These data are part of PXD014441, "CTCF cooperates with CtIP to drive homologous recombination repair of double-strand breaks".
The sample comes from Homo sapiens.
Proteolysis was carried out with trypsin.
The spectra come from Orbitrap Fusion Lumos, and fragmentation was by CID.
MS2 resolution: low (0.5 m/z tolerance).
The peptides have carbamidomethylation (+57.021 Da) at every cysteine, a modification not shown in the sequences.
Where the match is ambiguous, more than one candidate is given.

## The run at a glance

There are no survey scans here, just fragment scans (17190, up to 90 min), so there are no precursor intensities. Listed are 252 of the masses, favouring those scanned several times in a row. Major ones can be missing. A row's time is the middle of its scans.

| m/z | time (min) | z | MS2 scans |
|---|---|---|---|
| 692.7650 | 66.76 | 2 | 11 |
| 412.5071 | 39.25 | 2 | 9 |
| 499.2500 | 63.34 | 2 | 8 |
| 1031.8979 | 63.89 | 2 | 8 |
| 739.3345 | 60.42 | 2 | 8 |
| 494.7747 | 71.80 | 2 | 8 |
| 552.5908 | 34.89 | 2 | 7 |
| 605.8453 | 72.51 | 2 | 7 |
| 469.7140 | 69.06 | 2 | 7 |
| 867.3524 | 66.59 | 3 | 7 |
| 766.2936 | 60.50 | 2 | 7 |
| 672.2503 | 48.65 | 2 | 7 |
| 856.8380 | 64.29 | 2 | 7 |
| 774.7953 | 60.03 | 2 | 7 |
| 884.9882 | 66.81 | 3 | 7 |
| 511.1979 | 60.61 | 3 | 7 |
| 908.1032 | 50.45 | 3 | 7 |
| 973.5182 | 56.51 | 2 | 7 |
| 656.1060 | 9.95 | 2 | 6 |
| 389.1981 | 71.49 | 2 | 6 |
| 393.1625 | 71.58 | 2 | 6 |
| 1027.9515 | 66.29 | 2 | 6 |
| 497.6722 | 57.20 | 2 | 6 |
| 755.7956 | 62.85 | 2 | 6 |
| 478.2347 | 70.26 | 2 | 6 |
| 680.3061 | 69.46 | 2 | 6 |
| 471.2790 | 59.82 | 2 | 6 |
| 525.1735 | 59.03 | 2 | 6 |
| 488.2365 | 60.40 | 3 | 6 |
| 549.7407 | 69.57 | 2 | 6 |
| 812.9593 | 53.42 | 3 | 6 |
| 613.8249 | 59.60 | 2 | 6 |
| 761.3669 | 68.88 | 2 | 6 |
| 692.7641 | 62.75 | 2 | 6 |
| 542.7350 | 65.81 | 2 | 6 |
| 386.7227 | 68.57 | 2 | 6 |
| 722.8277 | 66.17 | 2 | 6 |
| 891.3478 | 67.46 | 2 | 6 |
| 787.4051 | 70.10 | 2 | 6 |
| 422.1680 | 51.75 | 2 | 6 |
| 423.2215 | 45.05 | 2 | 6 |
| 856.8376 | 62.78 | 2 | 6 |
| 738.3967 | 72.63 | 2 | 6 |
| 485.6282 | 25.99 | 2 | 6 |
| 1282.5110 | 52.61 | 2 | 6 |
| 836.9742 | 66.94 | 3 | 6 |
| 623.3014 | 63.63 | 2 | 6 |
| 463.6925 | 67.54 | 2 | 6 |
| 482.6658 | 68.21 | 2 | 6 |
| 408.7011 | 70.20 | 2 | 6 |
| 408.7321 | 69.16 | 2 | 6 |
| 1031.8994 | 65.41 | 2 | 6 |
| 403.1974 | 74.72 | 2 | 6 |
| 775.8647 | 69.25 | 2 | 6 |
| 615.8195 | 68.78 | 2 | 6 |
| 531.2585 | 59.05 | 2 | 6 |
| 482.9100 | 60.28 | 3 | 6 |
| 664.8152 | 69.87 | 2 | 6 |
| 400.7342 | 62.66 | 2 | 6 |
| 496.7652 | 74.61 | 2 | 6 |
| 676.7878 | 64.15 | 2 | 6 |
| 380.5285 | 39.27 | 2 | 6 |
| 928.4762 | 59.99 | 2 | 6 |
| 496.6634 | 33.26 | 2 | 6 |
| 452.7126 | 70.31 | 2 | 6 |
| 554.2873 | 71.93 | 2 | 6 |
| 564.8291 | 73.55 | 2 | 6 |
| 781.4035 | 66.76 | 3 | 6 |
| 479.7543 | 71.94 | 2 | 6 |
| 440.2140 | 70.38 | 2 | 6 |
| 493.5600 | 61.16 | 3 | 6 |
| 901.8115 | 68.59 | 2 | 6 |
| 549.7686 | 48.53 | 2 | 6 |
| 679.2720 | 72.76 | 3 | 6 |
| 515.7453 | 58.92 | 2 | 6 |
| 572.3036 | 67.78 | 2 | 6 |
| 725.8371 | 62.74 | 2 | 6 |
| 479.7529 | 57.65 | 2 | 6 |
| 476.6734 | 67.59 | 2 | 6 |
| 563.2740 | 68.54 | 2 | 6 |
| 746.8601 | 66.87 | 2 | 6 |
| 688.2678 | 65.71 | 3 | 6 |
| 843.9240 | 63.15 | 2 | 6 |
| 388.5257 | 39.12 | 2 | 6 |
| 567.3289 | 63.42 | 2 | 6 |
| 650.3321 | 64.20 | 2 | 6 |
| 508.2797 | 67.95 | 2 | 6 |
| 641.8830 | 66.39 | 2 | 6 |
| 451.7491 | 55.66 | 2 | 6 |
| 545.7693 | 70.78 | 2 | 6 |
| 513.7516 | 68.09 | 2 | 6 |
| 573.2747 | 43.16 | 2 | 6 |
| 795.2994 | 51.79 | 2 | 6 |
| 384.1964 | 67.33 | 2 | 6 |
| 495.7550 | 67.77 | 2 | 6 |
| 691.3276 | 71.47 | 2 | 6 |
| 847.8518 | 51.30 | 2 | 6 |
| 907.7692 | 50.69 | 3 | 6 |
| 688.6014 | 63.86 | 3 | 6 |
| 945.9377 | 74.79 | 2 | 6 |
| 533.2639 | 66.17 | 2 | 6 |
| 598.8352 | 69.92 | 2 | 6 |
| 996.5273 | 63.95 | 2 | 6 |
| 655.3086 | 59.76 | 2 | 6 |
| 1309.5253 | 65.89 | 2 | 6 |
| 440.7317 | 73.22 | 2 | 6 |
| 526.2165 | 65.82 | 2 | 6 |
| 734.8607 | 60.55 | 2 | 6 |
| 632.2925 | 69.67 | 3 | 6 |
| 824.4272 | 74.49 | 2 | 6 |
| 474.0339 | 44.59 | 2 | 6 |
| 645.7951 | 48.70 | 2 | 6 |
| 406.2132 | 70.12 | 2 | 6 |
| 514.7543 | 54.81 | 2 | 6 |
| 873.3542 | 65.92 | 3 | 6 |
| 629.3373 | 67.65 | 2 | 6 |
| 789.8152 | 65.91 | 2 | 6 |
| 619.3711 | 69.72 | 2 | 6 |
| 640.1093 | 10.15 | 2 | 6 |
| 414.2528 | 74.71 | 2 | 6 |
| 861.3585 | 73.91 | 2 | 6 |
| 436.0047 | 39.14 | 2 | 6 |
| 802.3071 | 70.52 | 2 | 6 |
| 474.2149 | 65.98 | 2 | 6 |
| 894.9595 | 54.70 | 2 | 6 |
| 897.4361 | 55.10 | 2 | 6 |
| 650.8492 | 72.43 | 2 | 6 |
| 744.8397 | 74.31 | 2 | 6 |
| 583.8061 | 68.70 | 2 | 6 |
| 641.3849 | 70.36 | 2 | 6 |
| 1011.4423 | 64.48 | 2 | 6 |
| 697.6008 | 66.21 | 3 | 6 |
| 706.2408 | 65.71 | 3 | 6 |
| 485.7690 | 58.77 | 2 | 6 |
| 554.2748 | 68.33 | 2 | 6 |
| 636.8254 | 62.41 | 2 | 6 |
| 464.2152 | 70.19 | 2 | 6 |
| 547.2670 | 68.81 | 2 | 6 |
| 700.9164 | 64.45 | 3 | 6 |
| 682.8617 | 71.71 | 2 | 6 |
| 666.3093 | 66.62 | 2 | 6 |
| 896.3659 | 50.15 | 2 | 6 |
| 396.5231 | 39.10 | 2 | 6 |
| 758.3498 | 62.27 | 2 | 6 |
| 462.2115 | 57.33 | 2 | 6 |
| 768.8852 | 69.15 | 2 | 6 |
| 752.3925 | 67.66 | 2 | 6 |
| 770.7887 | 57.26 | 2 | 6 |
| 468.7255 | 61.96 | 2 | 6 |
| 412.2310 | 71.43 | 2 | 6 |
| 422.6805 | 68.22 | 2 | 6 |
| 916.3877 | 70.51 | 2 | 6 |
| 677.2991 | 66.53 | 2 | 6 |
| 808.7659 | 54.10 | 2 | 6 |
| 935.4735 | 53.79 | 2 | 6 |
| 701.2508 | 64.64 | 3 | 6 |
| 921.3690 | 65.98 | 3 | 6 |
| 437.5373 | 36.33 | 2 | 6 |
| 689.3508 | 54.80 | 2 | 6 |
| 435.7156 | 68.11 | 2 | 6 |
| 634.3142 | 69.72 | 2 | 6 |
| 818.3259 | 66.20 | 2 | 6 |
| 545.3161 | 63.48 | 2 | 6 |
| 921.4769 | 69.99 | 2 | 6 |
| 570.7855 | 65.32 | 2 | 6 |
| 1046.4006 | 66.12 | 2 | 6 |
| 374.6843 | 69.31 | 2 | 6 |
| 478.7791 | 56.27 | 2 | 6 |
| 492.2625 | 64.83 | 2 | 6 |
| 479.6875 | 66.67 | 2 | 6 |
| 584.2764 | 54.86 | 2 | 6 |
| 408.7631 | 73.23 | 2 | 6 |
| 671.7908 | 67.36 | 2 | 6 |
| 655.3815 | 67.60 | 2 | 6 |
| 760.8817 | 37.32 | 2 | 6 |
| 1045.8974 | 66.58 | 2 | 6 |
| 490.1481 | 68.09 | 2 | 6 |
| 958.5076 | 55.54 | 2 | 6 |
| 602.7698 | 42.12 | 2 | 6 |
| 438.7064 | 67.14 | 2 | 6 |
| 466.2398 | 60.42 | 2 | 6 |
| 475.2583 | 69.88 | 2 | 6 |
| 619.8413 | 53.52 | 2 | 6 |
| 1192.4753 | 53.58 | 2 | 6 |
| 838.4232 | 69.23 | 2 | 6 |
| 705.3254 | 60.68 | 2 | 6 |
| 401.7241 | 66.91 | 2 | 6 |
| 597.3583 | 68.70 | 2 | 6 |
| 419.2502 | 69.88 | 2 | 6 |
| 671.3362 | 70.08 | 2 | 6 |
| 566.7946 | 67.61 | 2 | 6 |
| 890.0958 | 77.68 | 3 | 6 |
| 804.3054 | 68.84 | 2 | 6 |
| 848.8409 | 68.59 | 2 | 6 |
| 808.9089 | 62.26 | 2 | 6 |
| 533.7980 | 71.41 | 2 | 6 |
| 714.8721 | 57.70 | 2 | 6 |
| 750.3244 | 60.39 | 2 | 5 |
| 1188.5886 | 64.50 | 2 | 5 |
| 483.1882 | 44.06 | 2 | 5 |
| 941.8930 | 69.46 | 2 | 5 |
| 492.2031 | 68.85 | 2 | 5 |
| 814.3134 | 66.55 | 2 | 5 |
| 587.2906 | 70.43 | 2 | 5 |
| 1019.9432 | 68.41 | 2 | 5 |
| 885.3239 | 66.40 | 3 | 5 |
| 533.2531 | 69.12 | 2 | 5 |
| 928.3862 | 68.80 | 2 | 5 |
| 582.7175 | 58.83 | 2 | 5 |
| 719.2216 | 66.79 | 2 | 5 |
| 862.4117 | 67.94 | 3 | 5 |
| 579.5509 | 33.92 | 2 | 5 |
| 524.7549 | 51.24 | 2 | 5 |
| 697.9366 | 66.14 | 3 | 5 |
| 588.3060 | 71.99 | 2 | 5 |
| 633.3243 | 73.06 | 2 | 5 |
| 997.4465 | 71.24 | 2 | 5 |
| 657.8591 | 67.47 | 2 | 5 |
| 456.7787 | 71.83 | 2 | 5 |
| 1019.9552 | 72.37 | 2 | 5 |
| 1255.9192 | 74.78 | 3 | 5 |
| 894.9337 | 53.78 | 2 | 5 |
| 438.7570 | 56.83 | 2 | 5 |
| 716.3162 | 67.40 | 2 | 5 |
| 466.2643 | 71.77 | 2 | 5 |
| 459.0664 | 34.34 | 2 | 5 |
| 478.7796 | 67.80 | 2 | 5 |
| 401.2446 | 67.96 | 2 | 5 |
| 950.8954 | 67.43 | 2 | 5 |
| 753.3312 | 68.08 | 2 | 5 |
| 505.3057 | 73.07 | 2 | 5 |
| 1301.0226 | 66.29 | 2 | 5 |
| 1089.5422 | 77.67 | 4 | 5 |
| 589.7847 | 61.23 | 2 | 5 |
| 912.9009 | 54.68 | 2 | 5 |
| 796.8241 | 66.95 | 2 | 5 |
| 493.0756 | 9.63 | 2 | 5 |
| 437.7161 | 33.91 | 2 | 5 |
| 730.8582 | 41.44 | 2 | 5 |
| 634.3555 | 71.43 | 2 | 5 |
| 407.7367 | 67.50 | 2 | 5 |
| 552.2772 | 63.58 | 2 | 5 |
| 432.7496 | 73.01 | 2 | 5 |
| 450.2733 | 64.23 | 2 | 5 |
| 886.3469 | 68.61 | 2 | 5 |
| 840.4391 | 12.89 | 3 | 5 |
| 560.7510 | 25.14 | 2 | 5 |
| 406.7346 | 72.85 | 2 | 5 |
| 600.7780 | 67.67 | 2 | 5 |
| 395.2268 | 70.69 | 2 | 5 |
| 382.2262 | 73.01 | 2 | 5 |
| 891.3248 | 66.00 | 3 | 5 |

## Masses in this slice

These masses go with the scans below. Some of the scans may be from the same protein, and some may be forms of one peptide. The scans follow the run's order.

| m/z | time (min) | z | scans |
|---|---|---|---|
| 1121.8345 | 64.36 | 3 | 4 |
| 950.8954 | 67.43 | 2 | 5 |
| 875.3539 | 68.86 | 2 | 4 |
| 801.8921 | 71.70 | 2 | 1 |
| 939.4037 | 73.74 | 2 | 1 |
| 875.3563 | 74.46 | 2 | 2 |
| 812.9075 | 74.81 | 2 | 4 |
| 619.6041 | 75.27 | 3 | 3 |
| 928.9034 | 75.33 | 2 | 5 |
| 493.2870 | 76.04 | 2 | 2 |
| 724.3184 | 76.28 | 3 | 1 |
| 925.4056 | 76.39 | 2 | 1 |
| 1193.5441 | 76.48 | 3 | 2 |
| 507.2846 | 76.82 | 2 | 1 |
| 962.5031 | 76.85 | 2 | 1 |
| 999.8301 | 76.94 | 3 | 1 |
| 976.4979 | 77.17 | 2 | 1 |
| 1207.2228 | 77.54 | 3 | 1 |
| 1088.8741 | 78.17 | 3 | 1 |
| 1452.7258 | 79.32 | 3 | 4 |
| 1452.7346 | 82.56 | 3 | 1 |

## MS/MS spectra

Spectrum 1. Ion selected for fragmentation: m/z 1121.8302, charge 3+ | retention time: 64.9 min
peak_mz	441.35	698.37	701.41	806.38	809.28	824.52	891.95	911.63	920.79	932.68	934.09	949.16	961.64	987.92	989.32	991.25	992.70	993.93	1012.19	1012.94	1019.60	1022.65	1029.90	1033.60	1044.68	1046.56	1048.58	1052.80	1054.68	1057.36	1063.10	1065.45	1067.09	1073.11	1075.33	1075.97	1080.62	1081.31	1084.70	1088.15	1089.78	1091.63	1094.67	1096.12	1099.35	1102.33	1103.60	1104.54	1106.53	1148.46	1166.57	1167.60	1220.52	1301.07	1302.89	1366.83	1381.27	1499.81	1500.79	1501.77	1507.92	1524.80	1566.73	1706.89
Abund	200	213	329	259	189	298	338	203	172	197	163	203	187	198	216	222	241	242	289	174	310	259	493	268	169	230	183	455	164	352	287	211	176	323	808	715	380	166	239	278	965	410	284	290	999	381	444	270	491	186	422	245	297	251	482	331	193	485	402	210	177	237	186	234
Interpreted peaks: -
Call: unassigned

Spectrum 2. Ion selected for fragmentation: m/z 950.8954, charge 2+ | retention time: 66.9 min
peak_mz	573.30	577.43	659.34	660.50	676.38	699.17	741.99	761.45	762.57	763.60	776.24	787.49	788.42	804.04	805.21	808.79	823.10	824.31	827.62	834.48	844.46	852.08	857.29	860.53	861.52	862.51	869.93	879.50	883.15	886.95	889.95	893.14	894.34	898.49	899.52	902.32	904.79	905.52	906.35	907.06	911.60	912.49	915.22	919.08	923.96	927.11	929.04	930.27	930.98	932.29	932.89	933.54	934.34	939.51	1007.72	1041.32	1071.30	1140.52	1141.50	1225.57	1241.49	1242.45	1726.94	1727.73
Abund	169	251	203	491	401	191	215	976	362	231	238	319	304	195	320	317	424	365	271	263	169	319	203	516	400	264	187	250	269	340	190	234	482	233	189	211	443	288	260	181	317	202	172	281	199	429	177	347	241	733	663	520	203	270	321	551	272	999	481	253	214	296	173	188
Interpreted peaks: 573.30 = y5; 660.50 = y6; 676.38 = b5; 761.45 = y7; 762.57 = y7 isotope; 805.21 = b6-18; 808.79 = y14^2+; 823.10 = b6; 857.29 = y15^2+; 860.53 = y8; 894.34 = b7; 1007.72 = y9; 1041.32 = b8; 1140.52 = b9; 1141.50 = b9 isotope; 1225.57 = y11; 1241.49 = b10; 1726.94 = b15
Call: [Formyl]-CPDCDM[Oxidation]AFVTSGELVR
Assignment confidence: fairly high
Protein: Transcriptional repressor CTCF (CTCF, P49711)

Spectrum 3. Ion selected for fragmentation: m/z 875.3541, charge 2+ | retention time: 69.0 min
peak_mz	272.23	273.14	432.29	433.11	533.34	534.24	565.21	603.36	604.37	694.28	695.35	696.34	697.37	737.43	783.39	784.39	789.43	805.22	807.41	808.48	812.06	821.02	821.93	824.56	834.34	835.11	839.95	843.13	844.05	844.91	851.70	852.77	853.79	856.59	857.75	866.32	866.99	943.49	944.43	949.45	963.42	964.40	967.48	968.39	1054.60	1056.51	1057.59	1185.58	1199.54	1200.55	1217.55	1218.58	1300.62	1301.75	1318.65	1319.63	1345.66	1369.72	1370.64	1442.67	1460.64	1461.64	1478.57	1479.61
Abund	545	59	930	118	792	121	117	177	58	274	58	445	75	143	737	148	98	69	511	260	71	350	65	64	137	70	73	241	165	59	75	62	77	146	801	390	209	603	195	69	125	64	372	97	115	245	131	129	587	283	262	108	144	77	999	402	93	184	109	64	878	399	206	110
Interpreted peaks: 272.23 = y2; 432.29 = y3; 433.11 = y3 isotope; 533.34 = y4; 534.24 = y4 isotope; 565.21 = b4; 694.28 = b5; 695.35 = b5 isotope; 696.34 = y5; 697.37 = y5 isotope; 737.43 = y11^2+; 783.39 = y6; 784.39 = y6 isotope; 789.43 = b6-18; 807.41 = b6; 808.48 = b6 isotope; 866.32 = p-18^2+; 943.49 = y7; 944.43 = y7 isotope; 949.45 = b7-18; 967.48 = b7; 968.39 = b7 isotope; 1054.60 = b8; 1056.51 = y8; 1057.59 = y8 isotope; 1185.58 = y9; 1199.54 = b9-18; 1217.55 = b9; 1218.58 = b9 isotope; 1300.62 = b10-18; 1301.75 = b10-18 isotope; 1318.65 = b10; 1319.63 = b10 isotope; 1345.66 = y10; 1460.64 = b11-18; 1461.64 = b11-18 isotope; 1478.57 = b11; 1479.61 = b11 isotope
Call: [Formyl]-TFQCELCSYTCPR
Assignment confidence: fairly high
Protein: Transcriptional repressor CTCF (CTCF, P49711)

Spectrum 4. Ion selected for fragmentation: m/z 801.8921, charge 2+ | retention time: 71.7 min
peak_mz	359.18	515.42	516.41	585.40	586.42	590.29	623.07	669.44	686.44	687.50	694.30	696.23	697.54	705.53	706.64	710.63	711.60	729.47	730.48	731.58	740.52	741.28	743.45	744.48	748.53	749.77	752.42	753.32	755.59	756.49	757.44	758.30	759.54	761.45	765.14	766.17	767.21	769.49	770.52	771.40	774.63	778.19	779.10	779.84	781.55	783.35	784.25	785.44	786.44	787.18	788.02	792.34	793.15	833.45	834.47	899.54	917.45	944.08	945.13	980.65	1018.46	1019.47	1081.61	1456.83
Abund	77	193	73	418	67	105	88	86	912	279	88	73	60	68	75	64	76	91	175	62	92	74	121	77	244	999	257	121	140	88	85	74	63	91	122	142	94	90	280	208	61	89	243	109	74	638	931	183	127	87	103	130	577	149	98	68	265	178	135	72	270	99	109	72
Interpreted peaks: 359.18 = b4; 585.40 = y5; 586.42 = y5 isotope; 623.07 = y10^2+; 669.44 = y6-17; 686.44 = y6; 687.50 = y6 isotope; 752.42 = b7-18; 753.32 = b7-18 isotope; 770.52 = b7; 793.15 = p-18^2+; 833.45 = y7; 834.47 = y7 isotope; 899.54 = b8-18; 917.45 = b8; 980.65 = y8; 1018.46 = b9; 1019.47 = b9 isotope; 1081.61 = y9
Call: [Formyl]-TGTAYTFFTPNNIK
Assignment confidence: fairly high
Protein: Probable ATP-dependent RNA helicase DDX5 (DDX5, P17844)

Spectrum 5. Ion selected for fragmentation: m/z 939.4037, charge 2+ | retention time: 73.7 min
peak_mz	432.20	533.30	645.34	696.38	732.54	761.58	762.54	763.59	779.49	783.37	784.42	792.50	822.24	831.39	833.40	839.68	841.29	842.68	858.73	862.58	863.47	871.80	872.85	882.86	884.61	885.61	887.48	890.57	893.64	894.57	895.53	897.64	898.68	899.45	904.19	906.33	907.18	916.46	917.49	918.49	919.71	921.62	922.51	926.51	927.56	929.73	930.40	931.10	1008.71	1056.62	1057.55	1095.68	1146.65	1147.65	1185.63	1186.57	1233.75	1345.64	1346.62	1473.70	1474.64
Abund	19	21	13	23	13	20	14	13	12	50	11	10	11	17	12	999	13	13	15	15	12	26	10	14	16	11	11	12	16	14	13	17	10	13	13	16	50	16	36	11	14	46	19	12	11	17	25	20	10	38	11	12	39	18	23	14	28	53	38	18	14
Interpreted peaks: 696.38 = y5; 783.37 = y6; 784.42 = y6 isotope; 917.49 = b7-18; 930.40 = p-18^2+; 1056.62 = y8; 1057.55 = y8 isotope; 1185.63 = y9; 1186.57 = y9 isotope
Call: [Formyl]-KTFQCELCSYTCPR
Assignment confidence: very low
Protein: Transcriptional repressor CTCF (CTCF, P49711), if the peptide is right

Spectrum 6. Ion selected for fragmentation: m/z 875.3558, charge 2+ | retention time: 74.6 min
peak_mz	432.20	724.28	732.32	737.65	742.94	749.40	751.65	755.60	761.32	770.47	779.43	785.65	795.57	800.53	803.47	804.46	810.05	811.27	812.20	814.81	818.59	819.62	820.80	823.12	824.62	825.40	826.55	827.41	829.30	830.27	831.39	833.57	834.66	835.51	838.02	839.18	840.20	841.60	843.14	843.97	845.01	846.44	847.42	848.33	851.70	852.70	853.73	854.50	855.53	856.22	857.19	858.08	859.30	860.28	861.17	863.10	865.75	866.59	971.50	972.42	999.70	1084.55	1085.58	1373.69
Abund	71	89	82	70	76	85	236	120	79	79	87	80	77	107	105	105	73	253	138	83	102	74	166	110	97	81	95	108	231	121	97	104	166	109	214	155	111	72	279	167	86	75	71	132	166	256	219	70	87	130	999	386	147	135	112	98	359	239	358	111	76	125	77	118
Interpreted peaks: 432.20 = y3; 724.28 = y5; 751.65 = y11^2+; 761.32 = b6-18; 779.43 = b6; 811.27 = y6; 812.20 = y6 isotope; 971.50 = y7; 972.42 = y7 isotope; 1084.55 = y8; 1085.58 = y8 isotope; 1373.69 = y10
Call: TFQCELCSYT[Formyl]CPR
Assignment confidence: very low
Protein: Transcriptional repressor CTCF (CTCF, P49711), if the peptide is right

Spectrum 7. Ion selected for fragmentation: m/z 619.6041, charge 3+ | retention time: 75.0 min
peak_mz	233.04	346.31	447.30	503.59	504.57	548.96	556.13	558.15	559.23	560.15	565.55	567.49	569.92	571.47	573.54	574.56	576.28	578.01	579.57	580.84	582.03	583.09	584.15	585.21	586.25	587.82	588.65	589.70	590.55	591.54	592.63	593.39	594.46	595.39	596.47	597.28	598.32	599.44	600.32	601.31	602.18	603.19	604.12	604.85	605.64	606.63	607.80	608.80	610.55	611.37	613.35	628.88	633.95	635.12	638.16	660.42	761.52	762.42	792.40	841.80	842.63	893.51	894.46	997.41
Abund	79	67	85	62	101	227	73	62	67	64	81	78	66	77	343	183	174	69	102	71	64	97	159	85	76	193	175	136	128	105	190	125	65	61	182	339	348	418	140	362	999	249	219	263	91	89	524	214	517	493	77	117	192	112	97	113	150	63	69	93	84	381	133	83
Against scan 2, this peptide measures about 43.99 Da lighter. The peaks in common include that scan's y5, y6 and y7. Shifted by that mass: scan 2's b8 to 997.41.
Interpreted peaks: 504.57 = y9^2+; 548.96 = b9^2+; 573.54 = y5; 596.47 = y11-18^2+; 599.44 = b10^2+; 633.95 = b11-18^2+; 660.42 = y6; 761.52 = y7; 762.42 = y7 isotope; 792.40 = b14^2+; 841.80 = b15^2+; 997.41 = b8
Call: CPDCDMAFVTSGELVR
Assignment confidence: fairly high
Protein: Transcriptional repressor CTCF (CTCF, P49711)

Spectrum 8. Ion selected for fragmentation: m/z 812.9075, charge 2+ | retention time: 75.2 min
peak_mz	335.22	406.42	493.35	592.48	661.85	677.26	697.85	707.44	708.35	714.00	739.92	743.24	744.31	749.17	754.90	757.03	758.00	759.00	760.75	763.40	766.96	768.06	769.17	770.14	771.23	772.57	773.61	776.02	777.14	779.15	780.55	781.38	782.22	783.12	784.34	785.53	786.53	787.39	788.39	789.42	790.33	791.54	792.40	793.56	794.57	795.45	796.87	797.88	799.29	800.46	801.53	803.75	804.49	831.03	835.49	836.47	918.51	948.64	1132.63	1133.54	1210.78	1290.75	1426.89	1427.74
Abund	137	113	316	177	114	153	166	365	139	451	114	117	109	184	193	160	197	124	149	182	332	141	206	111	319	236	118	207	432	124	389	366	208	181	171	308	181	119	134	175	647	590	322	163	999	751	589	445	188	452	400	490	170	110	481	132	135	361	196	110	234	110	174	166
Interpreted peaks: 335.22 = y3; 406.42 = y4; 493.35 = y5; 592.48 = y6; 677.26 = b6; 707.44 = y7; 708.35 = y7 isotope; 714.00 = y13^2+; 763.40 = y14^2+; 790.33 = b7; 803.75 = p-18^2+; 835.49 = y8; 836.47 = y8 isotope; 918.51 = b8; 948.64 = y9; 1132.63 = b10; 1133.54 = b10 isotope; 1210.78 = y11; 1290.75 = b12; 1426.89 = y13; 1427.74 = y13 isotope
Call: VVSEDFLQDVSASTK
Assignment confidence: high
Protein: Poly [ADP-ribose] polymerase 1 (PARP1, P09874)

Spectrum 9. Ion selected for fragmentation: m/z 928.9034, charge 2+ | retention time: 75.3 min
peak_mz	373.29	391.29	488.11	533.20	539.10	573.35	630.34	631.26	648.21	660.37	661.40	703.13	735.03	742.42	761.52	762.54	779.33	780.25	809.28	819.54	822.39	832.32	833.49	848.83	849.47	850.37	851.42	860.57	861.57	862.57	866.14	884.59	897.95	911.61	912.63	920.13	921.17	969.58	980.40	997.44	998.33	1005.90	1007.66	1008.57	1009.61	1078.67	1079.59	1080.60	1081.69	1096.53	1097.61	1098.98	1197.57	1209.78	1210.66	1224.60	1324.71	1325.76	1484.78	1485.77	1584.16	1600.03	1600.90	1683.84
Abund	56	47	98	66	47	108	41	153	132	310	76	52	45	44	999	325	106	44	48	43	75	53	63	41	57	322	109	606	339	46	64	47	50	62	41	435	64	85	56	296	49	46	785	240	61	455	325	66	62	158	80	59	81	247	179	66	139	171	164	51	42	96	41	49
Same neutral mass as scan 7, at another charge and at about the same time. The peaks in common include scan 7's b8, y5, y6 and y7.
Interpreted peaks: 373.29 = b3; 533.20 = b4; 573.35 = y5; 630.34 = b5-18; 631.26 = b5-17; 648.21 = b5; 660.37 = y6; 661.40 = y6 isotope; 761.52 = y7; 762.54 = y7 isotope; 779.33 = b6; 780.25 = b6 isotope; 822.39 = a7; 832.32 = b7-18; 850.37 = b7; 851.42 = b7 isotope; 860.57 = y8; 861.57 = y8 isotope; 920.13 = p-18^2+; 980.40 = b8-17; 997.44 = b8; 998.33 = b8 isotope; 1007.66 = y9; 1008.57 = y9 isotope; 1078.67 = y10; 1079.59 = y10 isotope; 1096.53 = b9; 1097.61 = b9 isotope; 1197.57 = b10; 1209.78 = y11; 1210.66 = y11 isotope; 1324.71 = y12; 1484.78 = y13; 1485.77 = y13 isotope
Call: CPDCDMAFVTSGELVR
Assignment confidence: high
Protein: Transcriptional repressor CTCF (CTCF, P49711)

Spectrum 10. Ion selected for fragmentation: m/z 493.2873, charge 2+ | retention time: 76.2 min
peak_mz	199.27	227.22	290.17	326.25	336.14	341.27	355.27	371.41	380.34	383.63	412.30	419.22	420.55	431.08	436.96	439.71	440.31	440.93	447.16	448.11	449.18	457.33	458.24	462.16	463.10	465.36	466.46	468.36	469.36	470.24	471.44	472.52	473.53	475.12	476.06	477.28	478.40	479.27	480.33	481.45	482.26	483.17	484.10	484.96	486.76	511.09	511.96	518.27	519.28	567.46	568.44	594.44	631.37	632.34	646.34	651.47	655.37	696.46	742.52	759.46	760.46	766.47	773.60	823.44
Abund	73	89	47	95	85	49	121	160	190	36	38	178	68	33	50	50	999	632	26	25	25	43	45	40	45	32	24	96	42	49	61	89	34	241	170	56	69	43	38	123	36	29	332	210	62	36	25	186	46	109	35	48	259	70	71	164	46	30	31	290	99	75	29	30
Interpreted peaks: 199.27 = a2; 227.22 = b2; 290.17 = y2; 355.27 = b3; 371.41 = y6-18^2+; 380.34 = y6^2+; 419.22 = y3; 468.36 = b4; 484.10 = p-18^2+; 518.27 = y4; 519.28 = y4 isotope; 567.46 = b5; 568.44 = b5 isotope; 631.37 = y5; 632.34 = y5 isotope; 696.46 = b6; 759.46 = y6; 760.46 = y6 isotope
Call: LLQLVEDR
Assignment confidence: high
Protein: Probable ATP-dependent RNA helicase DDX5 (DDX5, P17844)

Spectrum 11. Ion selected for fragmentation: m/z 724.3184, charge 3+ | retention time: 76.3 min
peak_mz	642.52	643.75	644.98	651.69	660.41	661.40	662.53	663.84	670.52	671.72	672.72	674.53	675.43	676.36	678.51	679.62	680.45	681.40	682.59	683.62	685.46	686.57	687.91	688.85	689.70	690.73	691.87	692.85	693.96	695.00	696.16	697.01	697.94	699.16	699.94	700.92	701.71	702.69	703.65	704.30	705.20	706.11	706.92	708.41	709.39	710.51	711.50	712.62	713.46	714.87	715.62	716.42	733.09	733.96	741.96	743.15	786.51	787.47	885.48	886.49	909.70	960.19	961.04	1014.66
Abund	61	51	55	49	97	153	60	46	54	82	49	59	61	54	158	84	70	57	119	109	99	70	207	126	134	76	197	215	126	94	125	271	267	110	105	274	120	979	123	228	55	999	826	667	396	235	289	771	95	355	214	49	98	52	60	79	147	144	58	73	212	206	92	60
Interpreted peaks: -
Call: unknown

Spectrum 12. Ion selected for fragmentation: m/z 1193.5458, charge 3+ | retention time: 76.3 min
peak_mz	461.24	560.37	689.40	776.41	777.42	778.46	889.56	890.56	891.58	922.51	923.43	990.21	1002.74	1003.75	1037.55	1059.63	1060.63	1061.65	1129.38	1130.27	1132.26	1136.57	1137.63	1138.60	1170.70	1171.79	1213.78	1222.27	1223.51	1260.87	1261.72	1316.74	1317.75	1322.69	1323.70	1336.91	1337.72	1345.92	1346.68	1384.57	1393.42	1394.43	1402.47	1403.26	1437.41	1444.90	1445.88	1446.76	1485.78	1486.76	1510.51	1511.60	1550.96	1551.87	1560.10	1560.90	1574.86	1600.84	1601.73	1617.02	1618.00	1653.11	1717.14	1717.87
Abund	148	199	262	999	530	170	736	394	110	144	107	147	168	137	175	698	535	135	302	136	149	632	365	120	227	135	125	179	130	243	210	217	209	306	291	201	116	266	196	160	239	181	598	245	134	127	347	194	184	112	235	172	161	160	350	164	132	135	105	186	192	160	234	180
Interpreted peaks: 461.24 = y4; 560.37 = y5; 689.40 = y6; 776.41 = y7; 777.42 = y7 isotope; 889.56 = y8; 890.56 = y8 isotope; 922.51 = b8; 923.43 = b8 isotope; 990.21 = y17^2+; 1002.74 = y9; 1037.55 = b9; 1059.63 = y10; 1060.63 = y10 isotope; 1129.38 = y19^2+; 1132.26 = b19^2+; 1136.57 = b10; 1137.63 = b10 isotope; 1170.70 = y11-18; 1171.79 = y11-18 isotope; 1222.27 = y21^2+; 1260.87 = b21^2+; 1316.74 = y12; 1317.75 = y12 isotope; 1322.69 = b12; 1323.70 = b12 isotope; 1345.92 = b23^2+; 1393.42 = b24-18^2+; 1402.47 = b24^2+; 1444.90 = y13; 1445.88 = b25^2+; 1485.78 = b13; 1486.76 = b13 isotope; 1510.51 = b26^2+; 1550.96 = b27-18^2+; 1560.10 = b27^2+; 1600.84 = b14; 1601.73 = b14 isotope; 1617.02 = b28^2+; 1717.14 = b30^2+
Call: YTEEGKDVDVSVYDFEEEQQEGLLSEVNAEK
Assignment confidence: high
Protein: Transcriptional repressor CTCF (CTCF, P49711)

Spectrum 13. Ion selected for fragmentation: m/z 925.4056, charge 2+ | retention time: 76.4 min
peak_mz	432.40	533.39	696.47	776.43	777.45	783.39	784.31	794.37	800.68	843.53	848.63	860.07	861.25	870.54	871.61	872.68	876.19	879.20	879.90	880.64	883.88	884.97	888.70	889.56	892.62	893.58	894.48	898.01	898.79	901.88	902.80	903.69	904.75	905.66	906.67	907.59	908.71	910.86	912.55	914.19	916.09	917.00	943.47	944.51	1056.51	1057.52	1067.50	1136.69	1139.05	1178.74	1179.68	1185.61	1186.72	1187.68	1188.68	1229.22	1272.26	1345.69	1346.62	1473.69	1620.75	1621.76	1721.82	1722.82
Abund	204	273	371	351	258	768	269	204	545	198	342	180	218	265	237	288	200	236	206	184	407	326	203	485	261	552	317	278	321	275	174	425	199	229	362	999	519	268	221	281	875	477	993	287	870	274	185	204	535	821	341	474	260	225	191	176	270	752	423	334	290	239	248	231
Compared with scan 3, the neutral mass is about 100.10 Da heavier. The peaks in common include that scan's y3, y4, y5, y6, y7, y8, y9 and y10. Shifted by that mass: scan 3's b5 to 794.37 (b6 here), b6 to 907.59 (b7 here), b7 to 1067.50 (b8 here).
Interpreted peaks: 432.40 = y3; 533.39 = y4; 696.47 = y5; 776.43 = b6-18; 783.39 = y6; 784.31 = y6 isotope; 794.37 = b6; 889.56 = b7-18; 907.59 = b7; 908.71 = b7 isotope; 916.09 = p-18^2+; 943.47 = y7; 944.51 = y7 isotope; 1056.51 = y8; 1057.52 = y8 isotope; 1067.50 = b8; 1136.69 = b9-18; 1185.61 = y9; 1186.72 = y9 isotope; 1345.69 = y10; 1346.62 = y10 isotope; 1473.69 = y11; 1620.75 = y12; 1621.76 = y12 isotope; 1721.82 = y13; 1722.82 = y13 isotope
Call: KTFQCELCSYTCPR
Assignment confidence: high
Protein: Transcriptional repressor CTCF (CTCF, P49711)

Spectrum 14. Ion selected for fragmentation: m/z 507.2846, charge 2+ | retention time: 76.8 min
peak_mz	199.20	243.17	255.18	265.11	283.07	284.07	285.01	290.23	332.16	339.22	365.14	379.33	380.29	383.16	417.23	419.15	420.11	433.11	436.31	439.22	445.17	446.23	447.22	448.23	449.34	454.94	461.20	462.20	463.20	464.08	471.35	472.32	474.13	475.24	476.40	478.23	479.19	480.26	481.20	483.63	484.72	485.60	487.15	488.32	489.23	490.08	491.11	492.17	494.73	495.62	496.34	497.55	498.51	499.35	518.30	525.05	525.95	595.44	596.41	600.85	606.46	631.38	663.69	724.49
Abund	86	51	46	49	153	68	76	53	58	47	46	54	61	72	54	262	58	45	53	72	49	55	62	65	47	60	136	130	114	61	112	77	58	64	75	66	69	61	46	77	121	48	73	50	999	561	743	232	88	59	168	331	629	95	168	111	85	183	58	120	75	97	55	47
Compared with scan 10, the neutral mass is about 27.99 Da heavier. Shared peaks include scan 10's y2, y3, y4 and y5. Moved by the same mass: that scan's b2 to 255.18, b3 to 383.16, b4 to 496.34, b5 to 595.44, b6 to 724.49.
Interpreted peaks: 255.18 = b2; 290.23 = y2; 383.16 = b3; 419.15 = y3; 420.11 = y3 isotope; 496.34 = b4; 498.51 = p-18^2+; 518.30 = y4; 595.44 = b5; 596.41 = b5 isotope; 631.38 = y5; 724.49 = b6
Call: [Formyl]-LLQLVEDR
Assignment confidence: fairly high
Protein: Probable ATP-dependent RNA helicase DDX5 (DDX5, P17844)

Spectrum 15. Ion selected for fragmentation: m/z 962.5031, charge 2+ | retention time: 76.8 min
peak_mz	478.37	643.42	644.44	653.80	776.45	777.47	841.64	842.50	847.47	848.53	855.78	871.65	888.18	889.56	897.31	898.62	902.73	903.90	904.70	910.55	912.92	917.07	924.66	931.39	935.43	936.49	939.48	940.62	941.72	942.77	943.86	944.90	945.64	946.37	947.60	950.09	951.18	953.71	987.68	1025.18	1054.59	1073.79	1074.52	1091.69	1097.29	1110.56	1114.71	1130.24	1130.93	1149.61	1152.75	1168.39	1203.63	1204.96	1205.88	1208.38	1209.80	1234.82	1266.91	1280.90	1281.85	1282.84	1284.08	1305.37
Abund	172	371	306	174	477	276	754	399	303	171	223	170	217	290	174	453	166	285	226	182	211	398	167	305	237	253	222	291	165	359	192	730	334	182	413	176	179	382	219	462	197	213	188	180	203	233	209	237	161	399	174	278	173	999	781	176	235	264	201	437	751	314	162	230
Interpreted peaks: 478.37 = y4; 841.64 = y14^2+; 947.60 = y8; 953.71 = p-18^2+; 1110.56 = y9; 1209.80 = y10
Call: ELPEFVVYQEIVETTK
Assignment confidence: fairly high
Protein: Probable ATP-dependent RNA helicase DHX37 (DHX37, Q8IY37)

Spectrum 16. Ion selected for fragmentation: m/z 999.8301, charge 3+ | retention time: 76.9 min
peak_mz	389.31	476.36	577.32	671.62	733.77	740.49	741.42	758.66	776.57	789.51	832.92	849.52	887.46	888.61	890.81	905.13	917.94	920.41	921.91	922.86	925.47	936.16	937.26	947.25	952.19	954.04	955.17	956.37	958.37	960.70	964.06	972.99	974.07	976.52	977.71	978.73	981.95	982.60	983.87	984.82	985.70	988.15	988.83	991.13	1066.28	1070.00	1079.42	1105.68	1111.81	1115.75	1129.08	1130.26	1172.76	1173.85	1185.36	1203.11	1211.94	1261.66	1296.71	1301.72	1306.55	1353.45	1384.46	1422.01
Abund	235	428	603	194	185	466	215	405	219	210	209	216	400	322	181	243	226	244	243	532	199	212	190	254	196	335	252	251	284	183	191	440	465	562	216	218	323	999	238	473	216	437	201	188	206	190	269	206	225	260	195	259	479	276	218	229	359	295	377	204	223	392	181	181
Interpreted peaks: 389.31 = y3 or b4; 476.36 = y4; 577.32 = y5 or b6; 740.49 = y6; 741.42 = y6 isotope; 758.66 = b15-18^2+; 776.57 = b8; 789.51 = y13^2+; 832.92 = y14^2+; 887.46 = y7; 890.81 = y15^2+; 947.25 = y16^2+; 976.52 = b10; 977.71 = b10 isotope; 1105.68 = b11; 1111.81 = y19^2+; 1115.75 = y9; 1172.76 = y10; 1173.85 = y10 isotope; 1261.66 = y22^2+ or b23^2+; 1301.72 = y11
Call: TLSSSTQASIEIDSLYEGIDFYTSITR
Assignment confidence: fairly high
Protein: Heat shock cognate 71 kDa protein (HSPA8, P11142)

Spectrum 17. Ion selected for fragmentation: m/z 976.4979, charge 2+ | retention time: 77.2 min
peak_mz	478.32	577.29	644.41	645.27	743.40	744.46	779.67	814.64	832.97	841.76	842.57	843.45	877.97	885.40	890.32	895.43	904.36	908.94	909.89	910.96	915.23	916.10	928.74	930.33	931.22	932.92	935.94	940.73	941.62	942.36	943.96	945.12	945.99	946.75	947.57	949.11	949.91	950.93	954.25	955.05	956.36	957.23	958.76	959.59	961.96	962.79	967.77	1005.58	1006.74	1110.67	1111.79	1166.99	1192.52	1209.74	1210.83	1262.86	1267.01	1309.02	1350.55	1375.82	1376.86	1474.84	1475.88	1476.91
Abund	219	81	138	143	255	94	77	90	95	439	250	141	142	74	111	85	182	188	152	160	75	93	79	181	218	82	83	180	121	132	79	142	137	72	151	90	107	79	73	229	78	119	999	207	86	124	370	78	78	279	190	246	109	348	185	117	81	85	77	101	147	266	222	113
Against scan 15, this peptide measures about 27.99 Da heavier. Recurring here: that scan's y4, y8, y9, y10 and y14^2+.
Interpreted peaks: 478.32 = y4; 577.29 = y5; 644.41 = b5; 743.40 = b6; 744.46 = b6 isotope; 841.76 = y14^2+; 947.57 = y8; 967.77 = p-18^2+; 1005.58 = b8; 1110.67 = y9; 1111.79 = y9 isotope; 1209.74 = y10; 1210.83 = y10 isotope; 1375.82 = b11; 1474.84 = b12; 1475.88 = b12 isotope
Call: [Formyl]-ELPEFVVYQEIVETTK
Assignment confidence: fairly high
Protein: Probable ATP-dependent RNA helicase DHX37 (DHX37, Q8IY37)

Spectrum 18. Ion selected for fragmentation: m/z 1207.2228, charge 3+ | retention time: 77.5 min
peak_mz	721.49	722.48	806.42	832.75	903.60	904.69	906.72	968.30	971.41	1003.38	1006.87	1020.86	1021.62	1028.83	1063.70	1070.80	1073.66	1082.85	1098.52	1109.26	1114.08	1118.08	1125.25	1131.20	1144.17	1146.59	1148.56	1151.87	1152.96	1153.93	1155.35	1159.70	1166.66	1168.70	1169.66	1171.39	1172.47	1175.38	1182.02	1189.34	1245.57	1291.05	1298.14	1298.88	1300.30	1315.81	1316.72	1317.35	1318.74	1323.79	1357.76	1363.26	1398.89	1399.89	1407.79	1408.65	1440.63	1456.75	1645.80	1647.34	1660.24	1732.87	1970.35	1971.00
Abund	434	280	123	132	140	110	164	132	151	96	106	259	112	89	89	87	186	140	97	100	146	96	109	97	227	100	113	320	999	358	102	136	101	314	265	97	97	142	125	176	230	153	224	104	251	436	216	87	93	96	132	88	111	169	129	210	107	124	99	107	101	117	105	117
Interpreted peaks: 721.49 = y6; 906.72 = y8 or b8; 1020.86 = y9; 1152.96 = y19^2+; 1168.70 = b10; 1169.66 = b10 isotope; 1315.81 = b11; 1316.72 = b11 isotope; 1407.79 = y23^2+
Call: VSLTCMITDFFPEDITVEWQWNGQPAENYK via the M+1 peak
Assignment confidence: medium
Alternative assignments: VSLTCMITDFFPEDITVEWQWN[Deamidated]GQPAENYK [very low]; VSLTCMITDFFPEDITVEWQ[Deamidated]WNGQPAENYK [very low]

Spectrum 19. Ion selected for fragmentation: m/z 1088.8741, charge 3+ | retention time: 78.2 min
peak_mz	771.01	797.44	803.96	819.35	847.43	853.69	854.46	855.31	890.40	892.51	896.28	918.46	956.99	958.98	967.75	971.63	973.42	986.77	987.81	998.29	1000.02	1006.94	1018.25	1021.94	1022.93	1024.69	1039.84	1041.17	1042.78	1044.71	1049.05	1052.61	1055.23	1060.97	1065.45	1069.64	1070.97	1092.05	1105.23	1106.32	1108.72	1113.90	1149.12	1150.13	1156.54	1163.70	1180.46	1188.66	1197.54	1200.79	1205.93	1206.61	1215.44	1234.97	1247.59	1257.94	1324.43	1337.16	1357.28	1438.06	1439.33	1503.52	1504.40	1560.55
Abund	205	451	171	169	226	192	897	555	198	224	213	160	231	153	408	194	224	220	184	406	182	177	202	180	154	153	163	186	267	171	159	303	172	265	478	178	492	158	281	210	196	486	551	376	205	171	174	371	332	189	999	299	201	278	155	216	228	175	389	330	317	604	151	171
Interpreted peaks: 797.44 = y6; 854.46 = y7; 855.31 = y7 isotope; 890.40 = y25^3+; 967.75 = y8; 971.63 = b18^2+; 998.29 = y27^3+; 1000.02 = b19^2+; 1105.23 = b21-18^2+; 1113.90 = b21^2+; 1205.93 = b23^2+; 1234.97 = b24^2+; 1357.28 = b26^2+; 1503.52 = b28^2+
Call: SAN[Deamidated]YCHTSQGDPIGLILLGEVALGNMYELK
Assignment confidence: very low
Alternative assignments: SANYCHTSQGDPIGLILLGEVALGNMYELK via the M+1 peak [very low]; SANYCHTSQ[Deamidated]GDPIGLILLGEVALGNMYELK [very low]
Protein: Poly [ADP-ribose] polymerase 1 (PARP1, P09874), if the peptide is right

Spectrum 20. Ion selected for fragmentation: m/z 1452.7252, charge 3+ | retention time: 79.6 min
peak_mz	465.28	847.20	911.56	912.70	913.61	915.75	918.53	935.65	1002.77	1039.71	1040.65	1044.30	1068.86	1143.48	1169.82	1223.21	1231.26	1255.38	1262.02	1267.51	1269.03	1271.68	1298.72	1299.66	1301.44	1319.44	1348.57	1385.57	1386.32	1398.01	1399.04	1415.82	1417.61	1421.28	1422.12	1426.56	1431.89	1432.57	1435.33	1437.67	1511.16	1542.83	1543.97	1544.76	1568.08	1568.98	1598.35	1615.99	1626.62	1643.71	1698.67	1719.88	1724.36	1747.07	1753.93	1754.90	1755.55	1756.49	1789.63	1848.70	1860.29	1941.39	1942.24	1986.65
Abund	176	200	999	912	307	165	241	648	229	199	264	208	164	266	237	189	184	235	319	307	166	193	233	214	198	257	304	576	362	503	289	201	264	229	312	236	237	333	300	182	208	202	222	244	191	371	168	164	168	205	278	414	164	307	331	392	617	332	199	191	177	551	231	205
Interpreted peaks: 1143.48 = y11-18; 1267.51 = y23^2+; 1271.68 = y12-18 or b22-18^2+; 1385.57 = b37^3+; 1598.35 = b28^2+
Call: NLPEYALLCQEHAAVLLHRAFLVGMYGQMDPSAQISEAL
Assignment confidence: very low
Alternative assignments: GLLHLENASYGIEPLQNSSHFEHIIYRMDDVYKEPLK [very low]
Protein: Integrator complex subunit 1 (INTS1, Q8N201), if the peptide is right

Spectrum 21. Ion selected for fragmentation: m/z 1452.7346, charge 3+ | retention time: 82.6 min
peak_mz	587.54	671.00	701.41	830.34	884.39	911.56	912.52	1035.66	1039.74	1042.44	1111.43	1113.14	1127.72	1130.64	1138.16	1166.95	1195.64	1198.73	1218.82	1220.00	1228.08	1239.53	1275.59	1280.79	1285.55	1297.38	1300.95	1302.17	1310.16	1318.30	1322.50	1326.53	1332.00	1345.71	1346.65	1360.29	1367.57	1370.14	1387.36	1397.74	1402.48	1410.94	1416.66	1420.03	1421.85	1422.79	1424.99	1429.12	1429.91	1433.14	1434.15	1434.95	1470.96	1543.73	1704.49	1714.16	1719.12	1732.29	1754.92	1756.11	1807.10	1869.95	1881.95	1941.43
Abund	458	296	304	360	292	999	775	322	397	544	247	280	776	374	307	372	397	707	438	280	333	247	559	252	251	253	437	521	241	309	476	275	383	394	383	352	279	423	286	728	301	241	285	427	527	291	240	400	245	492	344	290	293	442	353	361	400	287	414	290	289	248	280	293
Interpreted peaks: 1280.79 = b22^2+
Call: NLPEYALLCQEHAAVLLHRAFLVGMYGQMDPSAQISEAL
Assignment confidence: low
Alternative assignments: RNDDLSWLWNESTALYPSIYLNTQQSPVAATLYVRNR via the M+1 peak [very low]
Protein: Integrator complex subunit 1 (INTS1, Q8N201), if the peptide is right

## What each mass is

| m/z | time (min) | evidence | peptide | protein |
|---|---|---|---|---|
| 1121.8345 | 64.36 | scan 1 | no label | - |
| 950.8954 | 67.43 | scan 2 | [Formyl]-CPDCDM[Oxidation]AFVTSGELVR | CTCF |
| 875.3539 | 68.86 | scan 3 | [Formyl]-TFQCELCSYTCPR | CTCF |
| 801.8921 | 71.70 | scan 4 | [Formyl]-TGTAYTFFTPNNIK | DDX5 |
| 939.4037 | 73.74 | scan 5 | [Formyl]-KTFQCELCSYTCPR (only a guess) | CTCF, if the peptide is right |
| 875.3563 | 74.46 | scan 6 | TFQCELCSYT[Formyl]CPR (only a guess) | CTCF, if the peptide is right |
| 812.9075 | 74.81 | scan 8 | VVSEDFLQDVSASTK | PARP1 |
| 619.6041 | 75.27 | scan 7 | CPDCDMAFVTSGELVR | CTCF |
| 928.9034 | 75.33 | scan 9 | CPDCDMAFVTSGELVR | CTCF |
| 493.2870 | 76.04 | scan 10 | LLQLVEDR | DDX5 |
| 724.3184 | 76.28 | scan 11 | no label | - |
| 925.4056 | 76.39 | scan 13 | KTFQCELCSYTCPR | CTCF |
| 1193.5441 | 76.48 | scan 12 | YTEEGKDVDVSVYDFEEEQQEGLLSEVNAEK | CTCF |
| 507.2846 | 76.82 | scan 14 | [Formyl]-LLQLVEDR | DDX5 |
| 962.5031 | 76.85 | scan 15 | ELPEFVVYQEIVETTK | DHX37 |
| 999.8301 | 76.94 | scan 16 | TLSSSTQASIEIDSLYEGIDFYTSITR | HSPA8 |
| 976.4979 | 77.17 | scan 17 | [Formyl]-ELPEFVVYQEIVETTK | DHX37 |
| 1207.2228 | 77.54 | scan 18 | VSLTCMITDFFPEDITVEWQWNGQPAENYK via the M+1 peak (modification uncertain) | - |
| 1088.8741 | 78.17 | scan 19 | SAN[Deamidated]YCHTSQGDPIGLILLGEVALGNMYELK (only a guess) | PARP1, if the peptide is right |
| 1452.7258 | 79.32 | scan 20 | NLPEYALLCQEHAAVLLHRAFLVGMYGQMDPSAQISEAL (only a guess) | INTS1, if the peptide is right |
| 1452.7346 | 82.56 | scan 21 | NLPEYALLCQEHAAVLLHRAFLVGMYGQMDPSAQISEAL (only a guess) | INTS1, if the peptide is right |

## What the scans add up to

- Scans 2, 3, 7, 9, 12 and 13: 4 peptides of Transcriptional repressor CTCF (CTCF, P49711). These scans cover residues 214-244, 264-277 and 324-339 of its 727 residues. Scans 5 and 6 may belong here too.
- Scans 4, 10 and 14: 2 peptides of Probable ATP-dependent RNA helicase DDX5 (DDX5, P17844). These scans cover residues 438-451 and 471-478 of its 614 residues.